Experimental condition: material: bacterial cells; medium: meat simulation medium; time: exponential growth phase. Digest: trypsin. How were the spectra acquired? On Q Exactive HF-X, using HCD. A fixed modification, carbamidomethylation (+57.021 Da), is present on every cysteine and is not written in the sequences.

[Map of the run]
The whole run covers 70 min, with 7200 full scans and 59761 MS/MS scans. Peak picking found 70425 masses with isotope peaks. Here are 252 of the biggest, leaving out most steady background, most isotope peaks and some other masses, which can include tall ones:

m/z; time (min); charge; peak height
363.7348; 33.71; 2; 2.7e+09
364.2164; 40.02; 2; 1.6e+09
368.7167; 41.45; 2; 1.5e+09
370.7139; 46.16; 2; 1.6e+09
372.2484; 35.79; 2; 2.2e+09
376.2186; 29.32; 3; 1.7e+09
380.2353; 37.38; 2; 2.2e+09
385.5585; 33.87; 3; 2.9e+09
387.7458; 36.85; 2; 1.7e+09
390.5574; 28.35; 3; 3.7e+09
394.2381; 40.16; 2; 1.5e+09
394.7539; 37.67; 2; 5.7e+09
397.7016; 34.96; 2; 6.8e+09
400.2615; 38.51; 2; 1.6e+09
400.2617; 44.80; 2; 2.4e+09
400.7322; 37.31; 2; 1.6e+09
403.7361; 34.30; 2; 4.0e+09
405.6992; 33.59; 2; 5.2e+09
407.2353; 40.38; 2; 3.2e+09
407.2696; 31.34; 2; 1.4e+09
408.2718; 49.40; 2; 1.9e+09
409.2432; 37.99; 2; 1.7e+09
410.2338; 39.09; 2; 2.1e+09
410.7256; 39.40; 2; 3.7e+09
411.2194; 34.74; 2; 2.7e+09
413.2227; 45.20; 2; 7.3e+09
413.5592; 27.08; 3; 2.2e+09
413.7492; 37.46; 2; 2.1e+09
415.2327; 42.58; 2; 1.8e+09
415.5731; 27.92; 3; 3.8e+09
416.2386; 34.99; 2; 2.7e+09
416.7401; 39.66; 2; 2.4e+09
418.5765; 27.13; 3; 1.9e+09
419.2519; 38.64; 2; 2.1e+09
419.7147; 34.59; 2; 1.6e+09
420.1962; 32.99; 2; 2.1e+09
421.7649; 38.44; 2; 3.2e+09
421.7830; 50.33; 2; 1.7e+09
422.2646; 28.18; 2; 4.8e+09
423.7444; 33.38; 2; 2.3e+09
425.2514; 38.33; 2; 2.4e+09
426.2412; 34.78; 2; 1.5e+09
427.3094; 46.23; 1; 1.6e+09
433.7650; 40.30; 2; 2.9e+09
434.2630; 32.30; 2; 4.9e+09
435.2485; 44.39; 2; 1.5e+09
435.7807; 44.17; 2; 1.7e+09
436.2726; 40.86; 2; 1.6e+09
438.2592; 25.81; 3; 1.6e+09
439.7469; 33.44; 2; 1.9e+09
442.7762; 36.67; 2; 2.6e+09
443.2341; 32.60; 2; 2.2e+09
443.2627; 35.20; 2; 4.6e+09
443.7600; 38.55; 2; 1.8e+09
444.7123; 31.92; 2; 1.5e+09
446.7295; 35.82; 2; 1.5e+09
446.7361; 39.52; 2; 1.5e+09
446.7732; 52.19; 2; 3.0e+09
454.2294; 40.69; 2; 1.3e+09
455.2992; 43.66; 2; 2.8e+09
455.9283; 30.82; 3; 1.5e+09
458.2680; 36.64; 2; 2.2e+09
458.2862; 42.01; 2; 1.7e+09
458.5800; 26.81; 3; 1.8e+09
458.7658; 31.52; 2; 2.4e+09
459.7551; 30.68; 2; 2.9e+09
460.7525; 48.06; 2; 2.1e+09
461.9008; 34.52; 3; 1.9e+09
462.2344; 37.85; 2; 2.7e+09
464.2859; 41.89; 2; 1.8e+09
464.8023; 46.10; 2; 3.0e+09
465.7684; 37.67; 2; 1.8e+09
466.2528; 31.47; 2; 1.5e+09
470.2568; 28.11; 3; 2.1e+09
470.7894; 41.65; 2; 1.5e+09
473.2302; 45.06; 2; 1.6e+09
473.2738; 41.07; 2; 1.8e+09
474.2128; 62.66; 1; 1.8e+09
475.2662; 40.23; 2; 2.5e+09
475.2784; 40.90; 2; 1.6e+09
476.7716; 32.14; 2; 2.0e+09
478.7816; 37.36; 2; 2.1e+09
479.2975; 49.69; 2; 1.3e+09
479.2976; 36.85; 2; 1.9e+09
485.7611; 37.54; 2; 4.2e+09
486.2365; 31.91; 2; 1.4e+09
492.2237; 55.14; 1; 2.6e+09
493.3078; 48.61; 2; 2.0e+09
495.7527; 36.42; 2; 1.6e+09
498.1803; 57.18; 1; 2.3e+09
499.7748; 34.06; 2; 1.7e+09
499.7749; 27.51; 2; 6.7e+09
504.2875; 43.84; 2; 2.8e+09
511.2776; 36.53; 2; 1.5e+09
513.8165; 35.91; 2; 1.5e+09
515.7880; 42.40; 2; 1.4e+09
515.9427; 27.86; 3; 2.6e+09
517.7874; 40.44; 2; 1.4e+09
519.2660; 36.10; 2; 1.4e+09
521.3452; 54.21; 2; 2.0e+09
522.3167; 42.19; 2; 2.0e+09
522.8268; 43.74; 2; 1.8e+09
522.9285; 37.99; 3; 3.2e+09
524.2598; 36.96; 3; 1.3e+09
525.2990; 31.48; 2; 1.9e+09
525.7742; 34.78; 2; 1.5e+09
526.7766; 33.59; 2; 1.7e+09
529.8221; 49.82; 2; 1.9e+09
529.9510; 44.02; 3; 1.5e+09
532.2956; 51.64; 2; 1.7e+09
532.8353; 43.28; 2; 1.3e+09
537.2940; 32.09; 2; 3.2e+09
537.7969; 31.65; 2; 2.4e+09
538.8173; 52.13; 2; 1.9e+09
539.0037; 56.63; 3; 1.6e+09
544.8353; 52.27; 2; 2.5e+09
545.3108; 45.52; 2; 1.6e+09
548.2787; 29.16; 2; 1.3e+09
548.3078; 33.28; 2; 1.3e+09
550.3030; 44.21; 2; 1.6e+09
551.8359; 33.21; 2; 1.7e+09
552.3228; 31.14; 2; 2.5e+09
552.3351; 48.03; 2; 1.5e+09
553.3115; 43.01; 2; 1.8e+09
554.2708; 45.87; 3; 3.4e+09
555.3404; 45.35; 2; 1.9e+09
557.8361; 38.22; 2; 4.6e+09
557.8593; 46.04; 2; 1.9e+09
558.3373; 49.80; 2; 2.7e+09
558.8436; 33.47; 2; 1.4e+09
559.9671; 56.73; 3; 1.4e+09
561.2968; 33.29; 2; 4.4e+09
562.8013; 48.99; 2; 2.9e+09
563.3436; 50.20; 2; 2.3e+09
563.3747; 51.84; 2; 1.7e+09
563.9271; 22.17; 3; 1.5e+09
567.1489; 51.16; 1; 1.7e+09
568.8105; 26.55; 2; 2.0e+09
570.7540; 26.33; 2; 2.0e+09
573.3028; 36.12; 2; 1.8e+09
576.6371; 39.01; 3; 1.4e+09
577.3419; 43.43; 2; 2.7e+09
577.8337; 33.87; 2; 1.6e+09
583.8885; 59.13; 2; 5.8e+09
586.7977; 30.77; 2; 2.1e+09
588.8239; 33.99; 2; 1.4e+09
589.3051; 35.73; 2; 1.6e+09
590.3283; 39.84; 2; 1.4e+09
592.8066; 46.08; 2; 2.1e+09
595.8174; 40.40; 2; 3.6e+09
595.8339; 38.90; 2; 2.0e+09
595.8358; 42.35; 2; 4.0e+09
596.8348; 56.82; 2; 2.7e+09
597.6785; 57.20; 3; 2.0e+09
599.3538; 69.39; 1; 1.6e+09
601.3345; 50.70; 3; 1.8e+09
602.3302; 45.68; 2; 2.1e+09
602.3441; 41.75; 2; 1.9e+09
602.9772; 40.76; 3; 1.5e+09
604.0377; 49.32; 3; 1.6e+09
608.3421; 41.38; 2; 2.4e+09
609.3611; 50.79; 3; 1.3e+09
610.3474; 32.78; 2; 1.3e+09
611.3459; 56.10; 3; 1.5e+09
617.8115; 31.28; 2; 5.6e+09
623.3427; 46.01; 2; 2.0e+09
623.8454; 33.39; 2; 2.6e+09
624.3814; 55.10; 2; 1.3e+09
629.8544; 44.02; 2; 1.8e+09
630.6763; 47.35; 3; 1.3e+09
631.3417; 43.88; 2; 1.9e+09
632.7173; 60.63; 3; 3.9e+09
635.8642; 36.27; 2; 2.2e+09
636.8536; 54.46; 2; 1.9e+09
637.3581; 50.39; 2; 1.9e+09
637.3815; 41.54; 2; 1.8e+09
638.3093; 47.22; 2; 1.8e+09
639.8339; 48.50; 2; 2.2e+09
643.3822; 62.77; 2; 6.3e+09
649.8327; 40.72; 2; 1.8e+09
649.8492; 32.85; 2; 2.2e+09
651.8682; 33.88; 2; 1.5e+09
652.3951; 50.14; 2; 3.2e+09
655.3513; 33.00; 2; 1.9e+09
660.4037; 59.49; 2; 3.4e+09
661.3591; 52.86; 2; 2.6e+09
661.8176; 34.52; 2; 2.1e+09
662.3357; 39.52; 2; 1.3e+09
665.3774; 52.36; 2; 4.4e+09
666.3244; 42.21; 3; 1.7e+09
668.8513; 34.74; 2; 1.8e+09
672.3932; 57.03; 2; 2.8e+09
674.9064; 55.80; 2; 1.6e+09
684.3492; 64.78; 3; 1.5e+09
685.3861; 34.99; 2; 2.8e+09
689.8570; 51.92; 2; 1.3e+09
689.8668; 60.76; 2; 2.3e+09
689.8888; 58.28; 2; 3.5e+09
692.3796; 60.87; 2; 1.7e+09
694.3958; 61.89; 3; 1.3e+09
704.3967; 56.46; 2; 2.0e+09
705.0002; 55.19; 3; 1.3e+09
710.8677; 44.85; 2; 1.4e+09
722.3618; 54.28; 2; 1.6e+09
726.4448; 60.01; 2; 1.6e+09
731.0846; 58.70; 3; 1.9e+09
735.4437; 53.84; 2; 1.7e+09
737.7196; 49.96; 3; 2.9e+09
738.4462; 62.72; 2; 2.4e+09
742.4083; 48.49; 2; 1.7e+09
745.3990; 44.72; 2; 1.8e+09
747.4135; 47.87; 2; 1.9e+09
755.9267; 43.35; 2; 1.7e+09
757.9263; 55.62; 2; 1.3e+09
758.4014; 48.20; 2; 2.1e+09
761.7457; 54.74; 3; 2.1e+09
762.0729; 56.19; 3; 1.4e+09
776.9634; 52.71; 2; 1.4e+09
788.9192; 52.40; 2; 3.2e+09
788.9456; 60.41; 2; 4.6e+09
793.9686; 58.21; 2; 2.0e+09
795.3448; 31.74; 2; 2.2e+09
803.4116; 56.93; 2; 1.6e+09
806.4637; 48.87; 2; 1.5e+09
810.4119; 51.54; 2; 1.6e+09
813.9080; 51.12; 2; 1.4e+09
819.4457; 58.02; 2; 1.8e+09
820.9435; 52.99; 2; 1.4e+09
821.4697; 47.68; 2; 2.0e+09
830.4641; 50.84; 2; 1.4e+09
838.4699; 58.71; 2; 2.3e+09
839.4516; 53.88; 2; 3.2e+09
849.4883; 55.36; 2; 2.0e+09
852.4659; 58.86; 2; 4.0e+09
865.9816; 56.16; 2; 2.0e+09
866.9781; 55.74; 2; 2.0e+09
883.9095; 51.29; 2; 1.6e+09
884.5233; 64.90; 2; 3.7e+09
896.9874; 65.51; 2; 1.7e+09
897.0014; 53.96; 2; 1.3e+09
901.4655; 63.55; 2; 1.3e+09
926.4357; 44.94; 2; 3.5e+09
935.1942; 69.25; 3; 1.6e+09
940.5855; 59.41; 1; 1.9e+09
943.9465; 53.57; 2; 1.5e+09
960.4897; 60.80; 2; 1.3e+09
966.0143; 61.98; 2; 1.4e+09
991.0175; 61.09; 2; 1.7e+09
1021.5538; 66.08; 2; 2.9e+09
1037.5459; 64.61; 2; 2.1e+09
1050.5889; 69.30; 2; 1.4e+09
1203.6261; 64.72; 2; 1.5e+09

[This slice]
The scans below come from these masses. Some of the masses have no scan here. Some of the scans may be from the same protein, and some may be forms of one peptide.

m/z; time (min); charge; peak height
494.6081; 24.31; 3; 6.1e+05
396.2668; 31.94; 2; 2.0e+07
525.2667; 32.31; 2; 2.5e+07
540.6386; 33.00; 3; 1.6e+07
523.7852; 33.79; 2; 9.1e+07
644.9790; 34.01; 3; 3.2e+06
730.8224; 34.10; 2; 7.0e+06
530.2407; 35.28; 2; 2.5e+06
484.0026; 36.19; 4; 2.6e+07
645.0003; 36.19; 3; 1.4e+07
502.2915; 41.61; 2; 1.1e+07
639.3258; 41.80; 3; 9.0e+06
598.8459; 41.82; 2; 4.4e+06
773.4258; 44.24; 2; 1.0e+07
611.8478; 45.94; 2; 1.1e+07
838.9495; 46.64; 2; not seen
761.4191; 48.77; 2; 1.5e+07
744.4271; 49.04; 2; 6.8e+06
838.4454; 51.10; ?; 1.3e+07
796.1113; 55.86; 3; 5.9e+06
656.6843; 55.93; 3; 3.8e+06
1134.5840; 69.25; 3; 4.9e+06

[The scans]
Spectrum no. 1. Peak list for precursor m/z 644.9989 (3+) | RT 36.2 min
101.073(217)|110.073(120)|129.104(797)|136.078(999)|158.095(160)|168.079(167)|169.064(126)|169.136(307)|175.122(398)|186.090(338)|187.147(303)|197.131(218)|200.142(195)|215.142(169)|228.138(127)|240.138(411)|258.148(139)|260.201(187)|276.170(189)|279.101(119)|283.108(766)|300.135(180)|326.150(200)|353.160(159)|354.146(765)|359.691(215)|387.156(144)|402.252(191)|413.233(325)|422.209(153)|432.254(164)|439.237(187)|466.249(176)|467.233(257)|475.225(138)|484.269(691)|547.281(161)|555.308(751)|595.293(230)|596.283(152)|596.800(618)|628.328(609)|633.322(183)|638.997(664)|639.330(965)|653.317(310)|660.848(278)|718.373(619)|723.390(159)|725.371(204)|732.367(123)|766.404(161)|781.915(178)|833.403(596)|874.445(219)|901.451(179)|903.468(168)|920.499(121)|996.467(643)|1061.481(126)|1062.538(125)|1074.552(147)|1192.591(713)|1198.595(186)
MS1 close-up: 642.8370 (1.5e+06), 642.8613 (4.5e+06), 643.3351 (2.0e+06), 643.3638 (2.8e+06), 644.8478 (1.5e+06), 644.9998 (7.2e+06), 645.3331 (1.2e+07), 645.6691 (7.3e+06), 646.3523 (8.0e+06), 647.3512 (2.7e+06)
Identified fragments:
ion	m/z
y1	175.122
y2	276.170
y3	413.233
y4	484.269
y5	555.308
y6	718.373
y6^2+	359.691
y7	833.403
y8	996.467
y10	1192.591
y10^2+	596.800
y11^2+	660.848
y12^2+	725.371
y13^2+	781.915
b2	186.090
b3	300.135
b2-18	168.079
b2-17	169.064
b3-17	283.108
b4-18	353.160
b4-17	354.146
b5-18	466.249
b5-17	467.233
b6-18	595.293
b7-18	723.390
b9-17	920.499
b11-17	1198.595
a1	101.073
a2	158.095
prec-18^3+	638.997
prec-17^3+	639.330
int. PV-28	169.136
int. PV	197.131
int. EK-18	240.138
int. EK	258.148
int. YD	279.101
int. PVYD	475.225
imm(H)	110.073
imm(Y)	136.078
Best hit: QGNAIEKPVYDYAAHTR
Match confidence: 99%
Protein: Uridine kinase (udk, A0A1D2KAC8)

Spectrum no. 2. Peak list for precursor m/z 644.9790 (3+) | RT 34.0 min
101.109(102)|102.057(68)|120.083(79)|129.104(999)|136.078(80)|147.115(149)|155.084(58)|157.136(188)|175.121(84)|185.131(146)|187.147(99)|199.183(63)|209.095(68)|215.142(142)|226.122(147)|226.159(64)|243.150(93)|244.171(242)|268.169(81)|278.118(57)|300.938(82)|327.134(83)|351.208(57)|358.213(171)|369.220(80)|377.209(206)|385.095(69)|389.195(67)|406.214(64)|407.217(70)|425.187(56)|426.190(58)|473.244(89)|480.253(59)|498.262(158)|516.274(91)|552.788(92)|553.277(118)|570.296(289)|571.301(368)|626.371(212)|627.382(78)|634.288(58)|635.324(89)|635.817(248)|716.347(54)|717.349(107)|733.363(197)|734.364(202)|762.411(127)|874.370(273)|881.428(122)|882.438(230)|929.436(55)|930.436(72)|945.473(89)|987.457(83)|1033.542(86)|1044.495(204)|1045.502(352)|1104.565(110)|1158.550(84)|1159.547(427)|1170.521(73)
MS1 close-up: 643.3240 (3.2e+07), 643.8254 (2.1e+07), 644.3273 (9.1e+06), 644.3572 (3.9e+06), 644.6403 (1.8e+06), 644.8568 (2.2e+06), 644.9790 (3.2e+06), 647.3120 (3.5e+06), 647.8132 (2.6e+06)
Identified fragments:
ion	m/z
y1	147.115
y3	473.244
y7	874.370
y8	987.457
b2	215.142
b8	945.473
y1-18	129.104
a2	187.147
imm(K)	101.109
imm(E)	102.057
imm(Y)	136.078
Best hit: LTEKEQSEIGNDDYYK selected as M+1
Match confidence: 90%
Protein: Penicillin-binding protein 2 (CNY62_01915, A0A291C174)

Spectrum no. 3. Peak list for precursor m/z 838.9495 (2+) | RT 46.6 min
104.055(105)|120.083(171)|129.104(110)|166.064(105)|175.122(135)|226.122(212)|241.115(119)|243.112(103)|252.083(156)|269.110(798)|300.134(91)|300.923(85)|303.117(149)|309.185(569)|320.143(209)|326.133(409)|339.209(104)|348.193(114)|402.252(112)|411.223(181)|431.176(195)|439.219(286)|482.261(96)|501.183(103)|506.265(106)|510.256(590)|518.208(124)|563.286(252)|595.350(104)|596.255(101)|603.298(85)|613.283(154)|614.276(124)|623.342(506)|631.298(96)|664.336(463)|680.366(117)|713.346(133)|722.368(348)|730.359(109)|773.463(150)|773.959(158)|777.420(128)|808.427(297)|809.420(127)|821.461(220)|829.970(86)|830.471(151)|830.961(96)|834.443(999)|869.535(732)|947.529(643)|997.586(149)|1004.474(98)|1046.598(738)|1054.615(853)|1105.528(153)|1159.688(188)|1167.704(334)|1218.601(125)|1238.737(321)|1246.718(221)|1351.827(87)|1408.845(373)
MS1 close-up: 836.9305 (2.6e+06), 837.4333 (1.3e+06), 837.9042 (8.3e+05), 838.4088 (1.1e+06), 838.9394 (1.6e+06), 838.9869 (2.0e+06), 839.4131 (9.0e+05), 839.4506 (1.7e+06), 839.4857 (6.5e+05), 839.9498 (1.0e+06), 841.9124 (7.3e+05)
Identified fragments:
ion	m/z
y4	348.193
y6	506.265
y7	563.286
y8	664.336
y9	777.420
y10	834.443
y11	947.529
y12	1046.598
y13	1159.688
y14	1246.718
b3	303.117
b4	431.176
b5	518.208
b6	631.298
b7	730.359
y1-18	129.104
b5-17	501.183
b6-18	613.283
a6	603.298
int. GNQ	300.134
imm(M)	104.055
Best hit: MGNQSIVIGITGGTGSGK
Match confidence: 99%
Protein: Uridine kinase (udk, A0A1D2KAC8)

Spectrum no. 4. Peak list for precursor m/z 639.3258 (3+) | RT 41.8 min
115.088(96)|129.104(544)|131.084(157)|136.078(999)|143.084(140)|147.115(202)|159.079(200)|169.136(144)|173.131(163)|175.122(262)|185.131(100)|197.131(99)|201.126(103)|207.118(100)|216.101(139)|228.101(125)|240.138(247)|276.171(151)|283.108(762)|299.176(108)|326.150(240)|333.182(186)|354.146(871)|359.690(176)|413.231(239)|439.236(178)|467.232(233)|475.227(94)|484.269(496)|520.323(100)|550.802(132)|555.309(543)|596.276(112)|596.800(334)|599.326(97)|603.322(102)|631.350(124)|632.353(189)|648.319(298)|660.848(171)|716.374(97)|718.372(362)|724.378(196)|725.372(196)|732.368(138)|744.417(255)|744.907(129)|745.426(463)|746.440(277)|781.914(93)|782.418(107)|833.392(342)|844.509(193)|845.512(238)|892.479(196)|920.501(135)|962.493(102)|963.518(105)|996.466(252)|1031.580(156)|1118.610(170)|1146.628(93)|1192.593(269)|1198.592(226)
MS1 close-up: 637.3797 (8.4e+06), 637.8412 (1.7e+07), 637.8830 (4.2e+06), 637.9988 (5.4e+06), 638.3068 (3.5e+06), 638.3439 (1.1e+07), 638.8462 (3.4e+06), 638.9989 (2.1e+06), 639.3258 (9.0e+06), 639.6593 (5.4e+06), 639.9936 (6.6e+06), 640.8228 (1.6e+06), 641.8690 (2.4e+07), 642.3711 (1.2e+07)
Against scan 1, this peptide measures about 17.02 Da lighter. The peaks in common include that scan's y6, y6^2+, y8, y10, y10^2+, y11^2+, y12^2+ and y13^2+. Moved by the same mass: scan 1's b3 to 283.108.
Identified fragments:
ion	m/z
y1	175.122
y2	276.171
y3	413.231
y3^2+	207.118
y4	484.269
y5	555.309
y6	718.372
y6^2+	359.690
y8	996.466
y10	1192.593
y10^2+	596.800
y11^2+	660.848
y12^2+	725.372
y13^2+	781.914
b3	283.108
b4	354.146
b5	467.232
b6	596.276
b7	724.378
b9	920.501
b11	1198.592
a4	326.150
a5	439.236
int. AA-28	115.088
int. AA	143.084
int. PV-28	169.136
int. AI	185.131
int. PV	197.131
int. NAI	299.176
int. PVYD	475.227
imm(Y)	136.078
y13^2+ iso1	782.418
Best hit: [Gln->pyro-Glu]-QGNAIEKPVYDYAAHTR
Match confidence: 99%
Protein: Uridine kinase (udk, A0A1D2KAC8)

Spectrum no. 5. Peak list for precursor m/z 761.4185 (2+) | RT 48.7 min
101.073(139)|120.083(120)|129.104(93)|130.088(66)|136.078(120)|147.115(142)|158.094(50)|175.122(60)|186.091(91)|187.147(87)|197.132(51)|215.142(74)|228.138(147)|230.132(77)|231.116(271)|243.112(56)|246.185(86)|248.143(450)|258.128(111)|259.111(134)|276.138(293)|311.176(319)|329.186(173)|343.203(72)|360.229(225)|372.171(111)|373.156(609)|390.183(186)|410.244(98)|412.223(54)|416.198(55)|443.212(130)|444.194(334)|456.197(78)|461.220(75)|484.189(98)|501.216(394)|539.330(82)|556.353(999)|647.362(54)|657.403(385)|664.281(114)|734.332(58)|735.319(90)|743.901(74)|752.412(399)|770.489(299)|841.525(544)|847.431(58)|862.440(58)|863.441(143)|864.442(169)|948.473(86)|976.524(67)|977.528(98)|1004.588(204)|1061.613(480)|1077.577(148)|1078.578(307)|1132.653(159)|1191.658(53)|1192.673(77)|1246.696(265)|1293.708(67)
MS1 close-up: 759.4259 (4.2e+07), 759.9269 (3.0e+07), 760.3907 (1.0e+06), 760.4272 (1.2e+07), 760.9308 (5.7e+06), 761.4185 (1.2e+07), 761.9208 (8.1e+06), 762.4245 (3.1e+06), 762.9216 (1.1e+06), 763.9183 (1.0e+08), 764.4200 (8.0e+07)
Identified fragments:
ion	m/z
y1	147.115
y2	246.185
y3	360.229
y5	556.353
y6	657.403
y7	770.489
y8	841.525
y9	1004.588
y10	1061.613
y11	1132.653
y12	1246.696
b2	276.138
b3	390.183
b4	461.220
y1-18	129.104
y1-17	130.088
y3-17	343.203
y5-17	539.330
b2-18	258.128
b2-17	259.111
b3-18	372.171
b3-17	373.156
b4-18	443.212
b4-17	444.194
b5-17	501.216
b6-17	664.281
b7-18	734.332
b7-17	735.319
b9-18	948.473
a1	101.073
a2	248.143
prec-18^2+	752.412
int. NA-28	158.094
int. NA	186.091
int. LT-28	187.147
int. PV	197.132
int. LT	215.142
int. NAG	243.112
int. PVN	311.176
int. PVNV	410.244
int. TPVN	412.223
imm(F)	120.083
imm(Y)	136.078
Best hit: QFNAGYALTPVNVK
Match confidence: 99%
Protein: Penicillin-binding protein 2 (CNY62_01915, A0A291C174)

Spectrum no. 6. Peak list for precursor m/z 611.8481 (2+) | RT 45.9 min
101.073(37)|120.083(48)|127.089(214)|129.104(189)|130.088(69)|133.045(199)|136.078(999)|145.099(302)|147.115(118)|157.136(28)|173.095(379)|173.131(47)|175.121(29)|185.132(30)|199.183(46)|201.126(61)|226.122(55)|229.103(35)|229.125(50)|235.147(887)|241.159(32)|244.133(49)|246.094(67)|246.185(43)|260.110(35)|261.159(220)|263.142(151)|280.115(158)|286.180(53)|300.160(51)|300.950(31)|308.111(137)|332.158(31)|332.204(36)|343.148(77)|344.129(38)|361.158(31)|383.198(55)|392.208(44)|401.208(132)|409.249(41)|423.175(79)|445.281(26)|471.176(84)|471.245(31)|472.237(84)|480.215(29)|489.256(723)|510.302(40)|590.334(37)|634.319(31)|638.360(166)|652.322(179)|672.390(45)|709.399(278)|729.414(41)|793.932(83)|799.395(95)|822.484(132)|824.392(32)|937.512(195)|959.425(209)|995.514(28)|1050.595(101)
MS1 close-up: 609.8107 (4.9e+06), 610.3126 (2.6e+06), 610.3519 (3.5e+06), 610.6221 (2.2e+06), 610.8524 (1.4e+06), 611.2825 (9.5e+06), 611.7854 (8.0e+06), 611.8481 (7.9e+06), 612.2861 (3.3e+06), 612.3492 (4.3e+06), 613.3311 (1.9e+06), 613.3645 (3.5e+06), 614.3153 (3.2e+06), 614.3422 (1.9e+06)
Identified fragments:
ion	m/z
y1	147.115
y2	246.185
y3	409.249
y4	510.302
y6	638.360
y7	709.399
y8	822.484
y9	937.512
y10	1050.595
b2	173.095
b3	286.180
b4	401.208
y1-18	129.104
y1-17	130.088
b4-18	383.198
a2	145.099
int. ALD	300.160
imm(Y)	136.078
Best hit: TALDIAGATYVK
Match confidence: 99%
Protein: Penicillin-binding protein 2 (CNY62_01915, A0A291C174)
Likely also present: YVCFYPMNK, 2+, precursor 611.28. Ions: y2 261.159, b2 263.142, b3 423.175, y4 489.256, y5 652.322, y6 799.395, y7 959.425

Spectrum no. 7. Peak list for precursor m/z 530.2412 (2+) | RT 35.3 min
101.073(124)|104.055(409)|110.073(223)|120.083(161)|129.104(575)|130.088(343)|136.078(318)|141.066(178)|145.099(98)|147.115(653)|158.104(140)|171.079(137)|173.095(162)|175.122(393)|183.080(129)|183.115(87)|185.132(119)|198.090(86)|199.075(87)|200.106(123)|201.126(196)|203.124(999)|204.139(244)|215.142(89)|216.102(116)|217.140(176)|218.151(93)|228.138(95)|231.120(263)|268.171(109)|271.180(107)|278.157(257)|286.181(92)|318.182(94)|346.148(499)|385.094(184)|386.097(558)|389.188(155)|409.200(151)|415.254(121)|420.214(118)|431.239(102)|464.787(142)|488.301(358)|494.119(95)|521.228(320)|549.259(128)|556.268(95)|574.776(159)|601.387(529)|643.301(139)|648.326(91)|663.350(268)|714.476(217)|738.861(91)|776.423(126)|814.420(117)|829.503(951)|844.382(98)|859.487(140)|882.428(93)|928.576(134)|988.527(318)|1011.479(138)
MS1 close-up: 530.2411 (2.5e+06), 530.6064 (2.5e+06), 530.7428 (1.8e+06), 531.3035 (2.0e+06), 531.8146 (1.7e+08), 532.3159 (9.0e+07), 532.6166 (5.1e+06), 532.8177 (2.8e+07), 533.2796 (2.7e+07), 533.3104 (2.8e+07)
Identified fragments:
ion	m/z
y1	147.115
y2	278.157
y3	409.200
y4	556.268
y5	643.301
y7	844.382
b2	216.102
y1-18	129.104
y1-17	130.088
b2-18	198.090
b2-17	199.075
a1	101.073
imm(M)	104.055
imm(F)	120.083
Best hit: QSSNSFMMK
Match confidence: 99%
Protein: Penicillin-binding protein 2 (CNY62_01915, A0A291C174)
Likely also present: MVDIIANKR, 2+, precursor 530.31. Ions: y1 175.122, b2 231.120, b3 346.148, y4 488.301, y5 601.387, y6 714.476, y7 829.503, y8 928.576

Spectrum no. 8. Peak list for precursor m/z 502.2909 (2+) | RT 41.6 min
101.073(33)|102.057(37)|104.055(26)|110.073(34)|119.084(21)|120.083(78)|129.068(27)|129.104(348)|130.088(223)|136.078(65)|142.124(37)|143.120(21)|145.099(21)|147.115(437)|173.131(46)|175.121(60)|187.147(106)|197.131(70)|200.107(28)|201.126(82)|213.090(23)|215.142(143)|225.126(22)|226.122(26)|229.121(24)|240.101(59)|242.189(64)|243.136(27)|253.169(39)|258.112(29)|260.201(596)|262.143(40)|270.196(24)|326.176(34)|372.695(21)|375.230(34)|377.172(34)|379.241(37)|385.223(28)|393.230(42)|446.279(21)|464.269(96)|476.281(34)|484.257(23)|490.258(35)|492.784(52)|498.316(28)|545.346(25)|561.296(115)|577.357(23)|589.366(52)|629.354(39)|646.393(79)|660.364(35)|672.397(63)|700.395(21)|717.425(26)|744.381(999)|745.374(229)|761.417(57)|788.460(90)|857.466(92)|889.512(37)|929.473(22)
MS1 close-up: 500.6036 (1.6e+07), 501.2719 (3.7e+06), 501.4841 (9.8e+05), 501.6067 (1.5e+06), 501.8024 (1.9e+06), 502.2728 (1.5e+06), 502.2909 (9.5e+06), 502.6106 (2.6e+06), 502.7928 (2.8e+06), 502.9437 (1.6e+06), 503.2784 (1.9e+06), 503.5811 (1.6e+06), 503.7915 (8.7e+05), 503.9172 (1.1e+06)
Identified fragments:
ion	m/z
y1	147.115
y2	260.201
y3	375.230
b2	270.196
b3	385.223
b4	498.316
b5	629.354
b6	744.381
b6^2+	372.695
b7	857.466
y1-18	129.104
y1-17	130.088
y2-18	242.189
b2-17	253.169
int. DL-28	201.126
int. DL	229.121
imm(M)	104.055
Best hit: LRDLMDIK
Match confidence: 98%
Protein: Uridine kinase (udk, A0A1D2KAC8)
Likely also present: VKEAVETGDIAAFR, 3+, precursor 502.61. Ions: y1 175.121, y3 393.230, y4 464.269, y5 577.357, b9 929.473

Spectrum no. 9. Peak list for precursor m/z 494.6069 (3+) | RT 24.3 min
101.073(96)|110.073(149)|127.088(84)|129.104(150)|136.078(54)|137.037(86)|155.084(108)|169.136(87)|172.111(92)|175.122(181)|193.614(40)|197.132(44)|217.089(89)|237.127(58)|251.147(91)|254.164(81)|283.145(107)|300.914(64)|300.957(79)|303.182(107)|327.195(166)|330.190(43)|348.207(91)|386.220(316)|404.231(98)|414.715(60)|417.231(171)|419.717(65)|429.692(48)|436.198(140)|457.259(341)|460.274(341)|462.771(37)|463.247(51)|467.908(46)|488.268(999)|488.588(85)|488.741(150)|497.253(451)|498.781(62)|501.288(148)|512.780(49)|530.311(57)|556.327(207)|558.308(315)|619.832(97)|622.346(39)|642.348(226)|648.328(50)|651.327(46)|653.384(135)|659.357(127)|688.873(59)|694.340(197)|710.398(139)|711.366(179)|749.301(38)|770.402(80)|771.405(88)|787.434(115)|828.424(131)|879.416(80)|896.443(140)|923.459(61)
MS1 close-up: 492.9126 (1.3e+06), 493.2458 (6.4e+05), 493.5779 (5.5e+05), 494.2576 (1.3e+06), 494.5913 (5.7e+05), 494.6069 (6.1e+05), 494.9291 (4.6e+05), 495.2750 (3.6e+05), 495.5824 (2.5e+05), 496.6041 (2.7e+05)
Identified fragments: no ion series assigned
Best hit: no confident match

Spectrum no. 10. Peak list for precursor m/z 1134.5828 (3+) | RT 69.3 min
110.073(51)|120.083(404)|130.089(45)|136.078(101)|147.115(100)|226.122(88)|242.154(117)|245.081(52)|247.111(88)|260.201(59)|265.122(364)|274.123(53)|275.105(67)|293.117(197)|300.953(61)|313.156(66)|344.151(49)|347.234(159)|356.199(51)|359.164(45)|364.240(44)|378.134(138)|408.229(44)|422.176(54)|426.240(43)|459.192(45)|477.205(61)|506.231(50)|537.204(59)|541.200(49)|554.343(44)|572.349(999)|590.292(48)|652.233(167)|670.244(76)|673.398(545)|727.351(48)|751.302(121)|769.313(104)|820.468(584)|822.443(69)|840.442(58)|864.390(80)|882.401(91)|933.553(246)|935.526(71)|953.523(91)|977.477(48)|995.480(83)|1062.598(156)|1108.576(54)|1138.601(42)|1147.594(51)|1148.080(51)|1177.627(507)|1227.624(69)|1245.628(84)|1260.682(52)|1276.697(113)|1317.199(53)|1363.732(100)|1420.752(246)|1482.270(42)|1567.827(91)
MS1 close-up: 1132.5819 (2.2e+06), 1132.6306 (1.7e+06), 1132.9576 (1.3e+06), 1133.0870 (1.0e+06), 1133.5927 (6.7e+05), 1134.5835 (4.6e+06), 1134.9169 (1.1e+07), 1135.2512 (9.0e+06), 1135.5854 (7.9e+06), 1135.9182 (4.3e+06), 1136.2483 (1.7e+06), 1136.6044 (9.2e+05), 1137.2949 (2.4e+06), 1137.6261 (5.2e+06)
Identified fragments:
ion	m/z
y1	147.115
y2	260.201
y3	347.234
y5	572.349
y6	673.398
y7	820.468
y8	933.553
y9	1062.598
y10	1177.627
y11	1276.697
y12	1363.732
y13	1420.752
y14	1567.827
y20^2+	1147.594
y22^2+	1260.682
b2	293.117
b5	670.244
b6	769.313
b7	882.401
b8	995.480
b9	1108.576
b10	1245.628
y1-17	130.089
y5-18	554.343
b2-18	275.105
b3-18	422.176
b4-18	537.204
b5-18	652.233
b6-18	751.302
b7-18	864.390
b8-18	977.477
b10-18	1227.624
a2	265.122
int. PQ	226.122
int. DE	245.081
int. PQS	313.156
int. VDE	344.151
int. GSVD	359.164
int. LLH	364.240
int. FDD	378.134
int. PQSL	426.240
int. FDDV	477.205
int. YFDD	541.200
int. PDYTL	590.292
imm(H)	110.073
imm(F)	120.083
imm(Y)	136.078
Best hit: EYFDDVILLHPDYTLFGSVDELFTPQSLK
Match confidence: 99%
Protein: Manganese ABC transporter (ATP-binding protein) (mntB, A0A2X0QLX6)

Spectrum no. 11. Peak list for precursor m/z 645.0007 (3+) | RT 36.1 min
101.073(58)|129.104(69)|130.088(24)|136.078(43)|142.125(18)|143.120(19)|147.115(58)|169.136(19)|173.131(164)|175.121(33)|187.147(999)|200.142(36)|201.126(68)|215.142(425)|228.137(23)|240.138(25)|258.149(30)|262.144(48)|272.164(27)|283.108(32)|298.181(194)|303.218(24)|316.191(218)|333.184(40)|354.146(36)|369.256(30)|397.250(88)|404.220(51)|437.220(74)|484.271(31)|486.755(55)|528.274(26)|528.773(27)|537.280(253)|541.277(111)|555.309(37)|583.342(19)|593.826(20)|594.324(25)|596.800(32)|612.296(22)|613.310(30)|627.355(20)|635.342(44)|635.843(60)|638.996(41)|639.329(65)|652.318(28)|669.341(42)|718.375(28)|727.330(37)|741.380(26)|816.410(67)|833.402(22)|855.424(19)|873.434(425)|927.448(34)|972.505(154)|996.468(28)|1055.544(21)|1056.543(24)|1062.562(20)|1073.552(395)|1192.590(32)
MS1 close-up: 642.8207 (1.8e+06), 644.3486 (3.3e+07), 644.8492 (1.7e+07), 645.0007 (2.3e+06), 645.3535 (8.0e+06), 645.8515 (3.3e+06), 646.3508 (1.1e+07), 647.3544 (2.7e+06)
The same precursor as scan 1 and at about the same time. Shared peaks include scan 1's y1, y4, y5, y6, y7, y8, y10 and y10^2+.
Identified fragments:
ion	m/z
y1	175.121
y4	484.271
y5	555.309
y6	718.375
y7	833.402
y8	996.468
y10	1192.590
y10^2+	596.800
b3-17	283.108
b4-17	354.146
a1	101.073
prec-18^3+	638.996
prec-17^3+	639.329
imm(Y)	136.078
Best hit: QGNAIEKPVYDYAAHTR
Match confidence: 90%
Protein: Uridine kinase (udk, A0A1D2KAC8)
Likely also present: TITVGFQHAADK, 2+, precursor 644.35. Ions: y1 147.115, b2 215.142, y2 262.144, b3 316.191, y3 333.184, y4 404.220, y5 541.277, y6 669.341, y7 816.410, y8 873.434, y9 972.505, y10 1073.552

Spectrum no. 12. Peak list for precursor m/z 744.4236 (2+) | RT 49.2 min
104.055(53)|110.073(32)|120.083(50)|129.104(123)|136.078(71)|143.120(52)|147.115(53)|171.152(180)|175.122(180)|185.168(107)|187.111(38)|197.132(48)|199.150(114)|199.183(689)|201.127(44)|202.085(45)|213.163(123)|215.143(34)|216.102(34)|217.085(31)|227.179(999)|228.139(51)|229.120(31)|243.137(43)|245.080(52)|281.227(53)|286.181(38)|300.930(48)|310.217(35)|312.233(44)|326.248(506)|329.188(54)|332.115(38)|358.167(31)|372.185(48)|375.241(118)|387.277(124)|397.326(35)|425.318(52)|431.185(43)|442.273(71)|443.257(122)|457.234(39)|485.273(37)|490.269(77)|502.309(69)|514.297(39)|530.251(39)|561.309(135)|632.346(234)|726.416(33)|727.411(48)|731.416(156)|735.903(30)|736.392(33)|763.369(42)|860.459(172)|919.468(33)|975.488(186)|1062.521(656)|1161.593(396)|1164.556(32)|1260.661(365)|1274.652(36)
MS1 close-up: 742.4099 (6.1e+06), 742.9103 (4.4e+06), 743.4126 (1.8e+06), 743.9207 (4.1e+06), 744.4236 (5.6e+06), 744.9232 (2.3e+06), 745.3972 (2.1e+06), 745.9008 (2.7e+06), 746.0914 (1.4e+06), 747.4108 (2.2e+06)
Identified fragments: no ion series assigned
Best hit: no peptide assigned

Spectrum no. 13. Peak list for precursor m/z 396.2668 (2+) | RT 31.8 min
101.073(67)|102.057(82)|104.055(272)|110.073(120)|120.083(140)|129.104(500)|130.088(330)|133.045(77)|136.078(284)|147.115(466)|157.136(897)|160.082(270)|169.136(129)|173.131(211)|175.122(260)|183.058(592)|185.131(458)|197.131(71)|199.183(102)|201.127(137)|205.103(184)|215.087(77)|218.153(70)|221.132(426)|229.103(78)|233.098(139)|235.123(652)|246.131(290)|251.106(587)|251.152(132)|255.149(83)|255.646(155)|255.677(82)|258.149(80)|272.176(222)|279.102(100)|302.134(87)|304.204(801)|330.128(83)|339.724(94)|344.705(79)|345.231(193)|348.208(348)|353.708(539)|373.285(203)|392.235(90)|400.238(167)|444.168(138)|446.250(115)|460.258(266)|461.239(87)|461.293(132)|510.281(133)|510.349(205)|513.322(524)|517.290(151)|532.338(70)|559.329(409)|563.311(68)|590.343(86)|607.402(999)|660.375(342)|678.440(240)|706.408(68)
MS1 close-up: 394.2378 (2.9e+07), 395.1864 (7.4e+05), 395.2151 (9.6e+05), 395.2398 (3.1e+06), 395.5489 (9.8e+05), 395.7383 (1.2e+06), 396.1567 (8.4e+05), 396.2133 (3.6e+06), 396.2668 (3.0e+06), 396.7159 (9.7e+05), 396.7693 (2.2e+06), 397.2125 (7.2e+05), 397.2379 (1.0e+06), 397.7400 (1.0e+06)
Identified fragments:
ion	m/z
y1	147.115
y3	373.285
y4	510.349
y4^2+	255.677
y5	607.402
y5^2+	304.204
y6	678.440
y6^2+	339.724
b2	185.131
b5	532.338
y1-18	129.104
y1-17	130.088
a2	157.136
int. PHI	348.208
int. PHIL	461.293
imm(H)	110.073
Best hit: IAPHILK
Match confidence: 98%
Protein: Penicillin-binding protein 2 (CNY62_01915, A0A291C174)
Likely also present: MTVDAVR, 2+, precursor 396.21. Ions: y1 175.122, b2 233.098, y3 345.231, y4 460.258, y5 559.329, y6 660.375

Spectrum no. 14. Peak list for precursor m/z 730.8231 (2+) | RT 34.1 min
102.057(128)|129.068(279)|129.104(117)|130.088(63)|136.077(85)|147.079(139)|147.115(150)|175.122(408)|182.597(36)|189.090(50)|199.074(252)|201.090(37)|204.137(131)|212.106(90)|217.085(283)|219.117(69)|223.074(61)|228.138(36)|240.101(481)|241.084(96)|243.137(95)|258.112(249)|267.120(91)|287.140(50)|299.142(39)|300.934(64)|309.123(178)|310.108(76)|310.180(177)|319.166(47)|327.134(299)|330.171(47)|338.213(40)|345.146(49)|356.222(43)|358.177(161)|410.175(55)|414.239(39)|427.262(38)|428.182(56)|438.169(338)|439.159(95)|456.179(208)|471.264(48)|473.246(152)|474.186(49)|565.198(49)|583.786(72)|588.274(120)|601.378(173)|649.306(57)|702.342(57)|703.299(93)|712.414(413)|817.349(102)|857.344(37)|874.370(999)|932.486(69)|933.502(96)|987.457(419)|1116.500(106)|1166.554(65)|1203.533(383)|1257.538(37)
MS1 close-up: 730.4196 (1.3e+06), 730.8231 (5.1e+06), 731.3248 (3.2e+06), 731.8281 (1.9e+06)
Identified fragments:
ion	m/z
y1	147.115
y2	310.180
y3	473.246
y4	588.274
y5	703.299
y6	817.349
y7	874.370
y8	987.457
y9	1116.500
y10	1203.533
b2	258.112
b3	345.146
b4	474.186
y1-18	129.104
y1-17	130.088
y7-17	857.344
b2-18	240.101
b2-17	241.084
b3-18	327.134
b4-18	456.179
a1	102.057
int. SE-28	189.090
int. SE-18	199.074
int. SE	217.085
int. EI	243.137
int. SEI	330.171
imm(Y)	136.077
Best hit: EQSEIGNDDYYK
Match confidence: 99%
Protein: Penicillin-binding protein 2 (CNY62_01915, A0A291C174)

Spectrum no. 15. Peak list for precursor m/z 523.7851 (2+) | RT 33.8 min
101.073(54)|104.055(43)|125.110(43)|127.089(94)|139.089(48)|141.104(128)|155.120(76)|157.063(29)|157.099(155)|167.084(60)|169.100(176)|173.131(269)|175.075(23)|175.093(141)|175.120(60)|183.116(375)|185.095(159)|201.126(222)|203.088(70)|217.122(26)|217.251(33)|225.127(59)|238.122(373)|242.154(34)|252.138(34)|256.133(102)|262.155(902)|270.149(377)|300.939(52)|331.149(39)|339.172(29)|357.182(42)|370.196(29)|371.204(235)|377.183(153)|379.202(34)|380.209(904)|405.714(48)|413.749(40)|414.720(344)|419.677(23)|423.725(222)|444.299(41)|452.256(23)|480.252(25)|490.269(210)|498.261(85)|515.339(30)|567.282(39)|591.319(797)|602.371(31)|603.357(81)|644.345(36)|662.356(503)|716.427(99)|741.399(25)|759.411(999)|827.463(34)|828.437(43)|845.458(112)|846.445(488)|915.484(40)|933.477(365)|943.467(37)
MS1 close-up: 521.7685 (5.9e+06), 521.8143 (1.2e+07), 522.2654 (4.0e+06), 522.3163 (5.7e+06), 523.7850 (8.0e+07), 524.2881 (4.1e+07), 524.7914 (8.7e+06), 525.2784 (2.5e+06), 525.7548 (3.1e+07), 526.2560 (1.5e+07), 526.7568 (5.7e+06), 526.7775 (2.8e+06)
Identified fragments:
ion	m/z
y1	175.120
y2	262.155
y3	377.183
y4	490.269
y5	603.357
y8	846.445
y8^2+	423.725
y9	933.477
b2	201.126
y8-18	828.437
y8-18^2+	414.720
b2-18	183.116
a2	173.131
int. EGGI	357.182
Best hit: LSEGGIIDSR
Match confidence: 75%
Next best: other (prob. 25%)
Likely also present: AMENSAGVLR, 2+, precursor 524.27. Ions: b2 203.088, y4 444.299, y5 515.339, y6 602.371, y8 845.458

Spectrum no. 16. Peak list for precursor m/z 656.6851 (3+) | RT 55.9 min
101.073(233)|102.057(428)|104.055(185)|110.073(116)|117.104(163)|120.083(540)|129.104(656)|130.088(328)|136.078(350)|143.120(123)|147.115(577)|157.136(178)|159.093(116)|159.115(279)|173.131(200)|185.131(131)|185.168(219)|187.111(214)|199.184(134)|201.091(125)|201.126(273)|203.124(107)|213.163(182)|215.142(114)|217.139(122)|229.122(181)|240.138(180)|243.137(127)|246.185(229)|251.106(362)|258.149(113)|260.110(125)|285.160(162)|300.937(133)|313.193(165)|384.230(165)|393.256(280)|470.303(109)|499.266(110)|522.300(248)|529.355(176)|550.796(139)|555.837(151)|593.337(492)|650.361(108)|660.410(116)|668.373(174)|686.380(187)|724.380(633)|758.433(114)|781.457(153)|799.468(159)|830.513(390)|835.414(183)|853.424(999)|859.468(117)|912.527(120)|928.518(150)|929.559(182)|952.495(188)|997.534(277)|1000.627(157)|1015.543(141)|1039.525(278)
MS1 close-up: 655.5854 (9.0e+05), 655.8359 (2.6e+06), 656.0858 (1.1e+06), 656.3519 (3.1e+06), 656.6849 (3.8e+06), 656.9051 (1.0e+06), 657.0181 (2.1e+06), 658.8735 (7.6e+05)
Identified fragments:
ion	m/z
y1	147.115
y2	246.185
y3	393.256
y4	522.300
y5	593.337
y6	724.380
y7	853.424
y8	952.495
y9	1039.525
b2	258.149
b4	470.303
b6	686.380
b7	799.468
b8	928.518
b9	1015.543
y1-18	129.104
y1-17	130.088
y7-18	835.414
b2-18	240.138
b6-18	668.373
b7-18	781.457
b9-18	997.534
b9-18^2+	499.266
a1	102.057
int. SV-28	159.115
int. SL-28	173.131
int. VI-28	185.168
int. SV	187.111
int. AE	201.091
int. SL	201.126
int. VI	213.163
int. IE-28	215.142
int. VE	229.122
int. IE	243.137
imm(M)	104.055
imm(F)	120.083
Best hit: EKVIESLESVEMAEFVK selected as M+1
Match confidence: 99%
Protein: Manganese ABC transporter (ATP-binding protein) (mntB, A0A2X0QLX6)

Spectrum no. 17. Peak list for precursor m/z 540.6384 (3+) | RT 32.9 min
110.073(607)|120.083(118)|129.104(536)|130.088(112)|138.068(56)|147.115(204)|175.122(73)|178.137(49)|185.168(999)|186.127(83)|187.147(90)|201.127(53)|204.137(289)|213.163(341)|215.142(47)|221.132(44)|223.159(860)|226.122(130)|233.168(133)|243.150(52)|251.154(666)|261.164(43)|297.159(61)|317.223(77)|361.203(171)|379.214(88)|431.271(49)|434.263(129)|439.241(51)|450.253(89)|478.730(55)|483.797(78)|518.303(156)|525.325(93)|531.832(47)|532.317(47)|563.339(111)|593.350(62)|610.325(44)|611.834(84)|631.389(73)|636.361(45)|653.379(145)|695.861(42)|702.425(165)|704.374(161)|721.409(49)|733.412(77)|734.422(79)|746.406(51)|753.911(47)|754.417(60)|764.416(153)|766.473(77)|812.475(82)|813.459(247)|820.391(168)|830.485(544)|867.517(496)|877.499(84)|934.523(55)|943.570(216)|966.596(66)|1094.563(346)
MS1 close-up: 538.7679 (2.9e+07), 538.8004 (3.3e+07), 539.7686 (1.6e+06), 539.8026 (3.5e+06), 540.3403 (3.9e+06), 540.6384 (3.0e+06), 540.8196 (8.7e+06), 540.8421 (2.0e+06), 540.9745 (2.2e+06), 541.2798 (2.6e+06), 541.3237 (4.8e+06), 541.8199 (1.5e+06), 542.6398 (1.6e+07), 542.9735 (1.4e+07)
Identified fragments:
ion	m/z
y1	175.122
y3	439.241
y6	754.417
y9	1094.563
y10^2+	611.834
y12^2+	704.374
y13^2+	753.911
b2	213.163
y12-17^2+	695.861
a2	185.168
Best hit: LVANKPENTITYTR
Match confidence: 90%
Protein: Penicillin-binding protein 2 (CNY62_01915, A0A291C174)
Likely also present: HIQAISNLGK, 2+, precursor 540.82. Ions: y1 147.115, y2 204.137, b2 251.154, y3 317.223, b3 379.214, y4 431.271, b4 450.253, y5 518.303, b5 563.339, y6 631.389, y7 702.425, b7 764.416, y8 830.485, b8 877.499, b9 934.523, y9 943.570

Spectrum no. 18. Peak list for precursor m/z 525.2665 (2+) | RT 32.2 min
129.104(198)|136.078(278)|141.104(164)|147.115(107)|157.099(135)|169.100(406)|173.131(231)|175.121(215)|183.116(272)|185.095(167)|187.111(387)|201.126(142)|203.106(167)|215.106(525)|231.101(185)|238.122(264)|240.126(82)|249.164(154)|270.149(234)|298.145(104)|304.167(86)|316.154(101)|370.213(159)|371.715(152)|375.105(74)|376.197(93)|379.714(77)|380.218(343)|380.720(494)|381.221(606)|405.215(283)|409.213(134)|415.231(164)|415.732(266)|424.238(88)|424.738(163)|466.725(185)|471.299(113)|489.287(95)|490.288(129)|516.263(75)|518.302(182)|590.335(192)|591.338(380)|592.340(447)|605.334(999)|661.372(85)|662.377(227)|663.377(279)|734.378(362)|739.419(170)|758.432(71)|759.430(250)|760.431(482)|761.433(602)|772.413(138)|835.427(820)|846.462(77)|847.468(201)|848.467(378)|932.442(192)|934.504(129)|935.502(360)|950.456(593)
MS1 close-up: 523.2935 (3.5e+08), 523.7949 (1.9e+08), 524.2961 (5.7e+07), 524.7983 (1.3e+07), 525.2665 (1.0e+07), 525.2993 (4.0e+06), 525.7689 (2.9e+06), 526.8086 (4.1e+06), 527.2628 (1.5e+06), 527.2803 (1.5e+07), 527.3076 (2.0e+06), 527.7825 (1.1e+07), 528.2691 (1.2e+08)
Identified fragments:
ion	m/z
y1	175.121
y2	304.167
y3	405.215
y4	518.302
y5	605.334
y6	734.378
y7	835.427
y8	950.456
b2	215.106
b3	316.154
y7-18^2+	409.213
y8-18	932.442
y8-18^2+	466.725
b3-18	298.145
a2	187.111
prec-18^2+	516.263
Best hit: VDTESLTER
Match confidence: 99%
Protein: Penicillin-binding protein 2 (CNY62_01915, A0A291C174)

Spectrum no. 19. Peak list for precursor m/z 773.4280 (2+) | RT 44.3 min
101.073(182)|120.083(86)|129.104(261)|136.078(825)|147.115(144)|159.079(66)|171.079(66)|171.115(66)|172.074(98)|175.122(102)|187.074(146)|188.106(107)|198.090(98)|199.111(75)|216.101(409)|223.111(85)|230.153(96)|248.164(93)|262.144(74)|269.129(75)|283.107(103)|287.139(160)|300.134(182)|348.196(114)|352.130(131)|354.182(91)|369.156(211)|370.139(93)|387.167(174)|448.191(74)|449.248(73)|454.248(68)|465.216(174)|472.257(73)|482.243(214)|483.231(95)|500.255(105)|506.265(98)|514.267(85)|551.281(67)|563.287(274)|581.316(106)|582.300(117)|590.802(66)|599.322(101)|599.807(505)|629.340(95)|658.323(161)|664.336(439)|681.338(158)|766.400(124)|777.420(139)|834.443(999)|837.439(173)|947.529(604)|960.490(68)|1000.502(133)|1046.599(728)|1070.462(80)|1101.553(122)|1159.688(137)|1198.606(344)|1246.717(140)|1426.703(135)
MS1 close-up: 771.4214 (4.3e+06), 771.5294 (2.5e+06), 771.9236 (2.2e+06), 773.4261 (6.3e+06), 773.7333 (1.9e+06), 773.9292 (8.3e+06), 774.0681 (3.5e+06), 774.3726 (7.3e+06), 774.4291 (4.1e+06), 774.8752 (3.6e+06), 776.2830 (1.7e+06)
Against scan 3, this peptide measures about 131.04 Da lighter. The peaks in common include that scan's y7, y8, y9, y10, y11, y12, y13 and y14. Moved by the same mass: that scan's b3 to 172.074 (b2 here), b4 to 300.134 (b3 here), b5 to 387.167 (b4 here), b6 to 500.255 (b5 here), b7 to 599.322 (b6 here).
Identified fragments:
ion	m/z
y1	147.115
y4	348.196
y6	506.265
y7	563.287
y8	664.336
y9	777.420
y10	834.443
y11	947.529
y12	1046.599
y13	1159.688
y14	1246.717
b2	172.074
b3	300.134
b4	387.167
b5	500.255
b6	599.322
y1-18	129.104
b3-17	283.107
b4-18	369.156
b4-17	370.139
b5-18	482.243
b5-17	483.231
b6-18	581.316
b6-17	582.300
a5	472.257
int. TG	159.079
int. IG	171.115
int. QS-28	188.106
int. QS-18	198.090
int. QS	216.101
imm(Q)	101.073
Best hit: GNQSIVIGITGGTGSGK
Match confidence: 99%
Protein: Uridine kinase (udk, A0A1D2KAC8)
Likely also present: GEYPTYAHSFFTK, 2+, precursor 774.37. Ions: b2 187.074, y2 248.164, y5 629.340, y6 766.400, y7 837.439, y8 1000.502, y9 1101.553, y10 1198.606

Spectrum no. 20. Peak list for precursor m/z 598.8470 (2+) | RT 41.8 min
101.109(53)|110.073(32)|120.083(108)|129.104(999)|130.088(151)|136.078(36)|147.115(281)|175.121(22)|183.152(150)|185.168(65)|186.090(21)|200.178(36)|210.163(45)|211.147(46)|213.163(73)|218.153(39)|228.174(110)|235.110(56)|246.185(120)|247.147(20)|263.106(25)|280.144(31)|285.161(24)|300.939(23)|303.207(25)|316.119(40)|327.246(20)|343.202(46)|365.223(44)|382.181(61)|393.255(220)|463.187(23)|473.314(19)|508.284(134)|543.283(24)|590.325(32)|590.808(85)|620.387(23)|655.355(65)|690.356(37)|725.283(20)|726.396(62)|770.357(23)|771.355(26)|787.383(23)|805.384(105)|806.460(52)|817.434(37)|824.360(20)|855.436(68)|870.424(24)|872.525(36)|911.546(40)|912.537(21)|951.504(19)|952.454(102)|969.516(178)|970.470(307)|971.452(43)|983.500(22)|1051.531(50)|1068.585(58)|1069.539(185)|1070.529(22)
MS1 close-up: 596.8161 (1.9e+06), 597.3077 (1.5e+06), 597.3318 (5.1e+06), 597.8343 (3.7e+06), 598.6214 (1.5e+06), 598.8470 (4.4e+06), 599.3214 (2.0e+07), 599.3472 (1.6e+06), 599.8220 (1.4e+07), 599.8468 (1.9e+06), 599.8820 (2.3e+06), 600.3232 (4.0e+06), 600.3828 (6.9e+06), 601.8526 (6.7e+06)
Identified fragments:
ion	m/z
y1	147.115
y2	246.185
y3	303.207
y5	473.314
y6	620.387
y8	806.460
y9	969.516
y10	1068.585
b2	228.174
b9	951.504
y1-18	129.104
y1-17	130.088
b2-18	210.163
b2-17	211.147
a1	101.109
a2	200.178
prec-17^2+	590.325
imm(F)	120.083
imm(Y)	136.078
Best hit: KVYGEFGLGVK
Match confidence: 99%
Protein: Penicillin-binding protein 2 (CNY62_01915, A0A291C174)

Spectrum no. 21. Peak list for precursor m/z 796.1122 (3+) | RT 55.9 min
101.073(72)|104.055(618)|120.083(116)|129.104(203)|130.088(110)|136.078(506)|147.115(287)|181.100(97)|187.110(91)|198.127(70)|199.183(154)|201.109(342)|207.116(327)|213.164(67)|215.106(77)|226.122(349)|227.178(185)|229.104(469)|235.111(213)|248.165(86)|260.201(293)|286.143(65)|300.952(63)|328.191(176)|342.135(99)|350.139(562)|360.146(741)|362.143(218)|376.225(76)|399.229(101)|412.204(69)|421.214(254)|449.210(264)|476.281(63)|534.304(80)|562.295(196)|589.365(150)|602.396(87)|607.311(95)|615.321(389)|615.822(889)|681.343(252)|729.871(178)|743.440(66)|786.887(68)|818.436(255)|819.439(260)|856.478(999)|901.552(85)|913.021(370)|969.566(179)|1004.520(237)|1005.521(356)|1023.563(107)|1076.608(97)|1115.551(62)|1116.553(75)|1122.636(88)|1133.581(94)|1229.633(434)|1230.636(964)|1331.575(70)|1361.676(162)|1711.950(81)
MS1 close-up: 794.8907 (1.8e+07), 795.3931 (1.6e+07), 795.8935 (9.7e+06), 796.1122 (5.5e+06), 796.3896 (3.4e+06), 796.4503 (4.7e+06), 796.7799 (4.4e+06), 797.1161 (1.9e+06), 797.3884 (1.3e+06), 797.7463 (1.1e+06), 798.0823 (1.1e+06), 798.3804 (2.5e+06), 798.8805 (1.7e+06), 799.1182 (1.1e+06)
Identified fragments:
ion	m/z
y1	147.115
y2	248.165
y3	376.225
y5	602.396
y8	901.552
y16	1711.950
y16^2+	856.478
y17^2+	913.021
y18^2+	969.566
y20^2+	1076.608
b2	235.111
b3	350.139
b4	449.210
b5	562.295
y1-18	129.104
y1-17	130.088
a2	207.116
a4	421.214
a5	534.304
int. ADV	286.143
int. DVI	328.191
int. ADVI	399.229
imm(Q)	101.073
imm(Y)	136.078
Best hit: YADVIIPEGGENKVAIDLLQTK
Match confidence: 90%
Protein: Uridine kinase (udk, A0A1D2KAC8)
Likely also present: MPMPQWGGDLSELK, 2+, precursor 794.89. Ions: b2 229.104, y2 260.201, b3 360.146, y4 476.281, y5 589.365, y8 818.436, y9 1004.520, y11 1229.633

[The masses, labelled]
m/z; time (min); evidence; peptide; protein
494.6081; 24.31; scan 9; not assigned; -
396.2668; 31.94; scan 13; IAPHILK; Penicillin-binding protein 2 (A0A291C174)
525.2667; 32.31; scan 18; VDTESLTER; Penicillin-binding protein 2 (A0A291C174)
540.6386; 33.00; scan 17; LVANKPENTITYTR; Penicillin-binding protein 2 (A0A291C174)
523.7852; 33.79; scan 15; LSEGGIIDSR (uncertain); -
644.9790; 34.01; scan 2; LTEKEQSEIGNDDYYK selected as M+1; Penicillin-binding protein 2 (A0A291C174)
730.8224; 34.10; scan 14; EQSEIGNDDYYK; Penicillin-binding protein 2 (A0A291C174)
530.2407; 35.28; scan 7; QSSNSFMMK; Penicillin-binding protein 2 (A0A291C174)
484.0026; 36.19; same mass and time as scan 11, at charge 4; QGNAIEKPVYDYAAHTR; udk
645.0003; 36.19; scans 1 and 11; QGNAIEKPVYDYAAHTR; udk
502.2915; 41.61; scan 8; LRDLMDIK; udk
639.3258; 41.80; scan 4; [Gln->pyro-Glu]-QGNAIEKPVYDYAAHTR; udk
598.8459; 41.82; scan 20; KVYGEFGLGVK; Penicillin-binding protein 2 (A0A291C174)
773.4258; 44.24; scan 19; GNQSIVIGITGGTGSGK; udk
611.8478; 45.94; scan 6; TALDIAGATYVK; Penicillin-binding protein 2 (A0A291C174)
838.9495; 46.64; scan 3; MGNQSIVIGITGGTGSGK; udk
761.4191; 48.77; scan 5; QFNAGYALTPVNVK; Penicillin-binding protein 2 (A0A291C174)
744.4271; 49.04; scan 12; not assigned; -
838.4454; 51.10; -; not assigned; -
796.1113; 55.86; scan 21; YADVIIPEGGENKVAIDLLQTK; udk
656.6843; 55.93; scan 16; EKVIESLESVEMAEFVK selected as M+1; mntB
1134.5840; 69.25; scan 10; EYFDDVILLHPDYTLFGSVDELFTPQSLK; mntB

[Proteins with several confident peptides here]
- Scans 1, 3, 4, 8, 11, 19 and 21: 5 peptides of Uridine kinase (udk, A0A1D2KAC8). These scans cover residues 1-18, 79-95, 121-128 and 179-200 of its 209 residues.
- Scans 2, 5, 6, 7, 13, 14, 17, 18 and 20: 9 peptides of Penicillin-binding protein 2 (CNY62_01915, A0A291C174). These scans cover residues 74-87, 109-117, 137-152, 179-192, 438-458, 474-484 and 536-542 of its 708 residues.
- Scans 10 and 16: 2 peptides of Manganese ABC transporter (ATP-binding protein) (mntB, A0A2X0QLX6). These scans cover residues 107-123 and 193-221 of its 230 residues.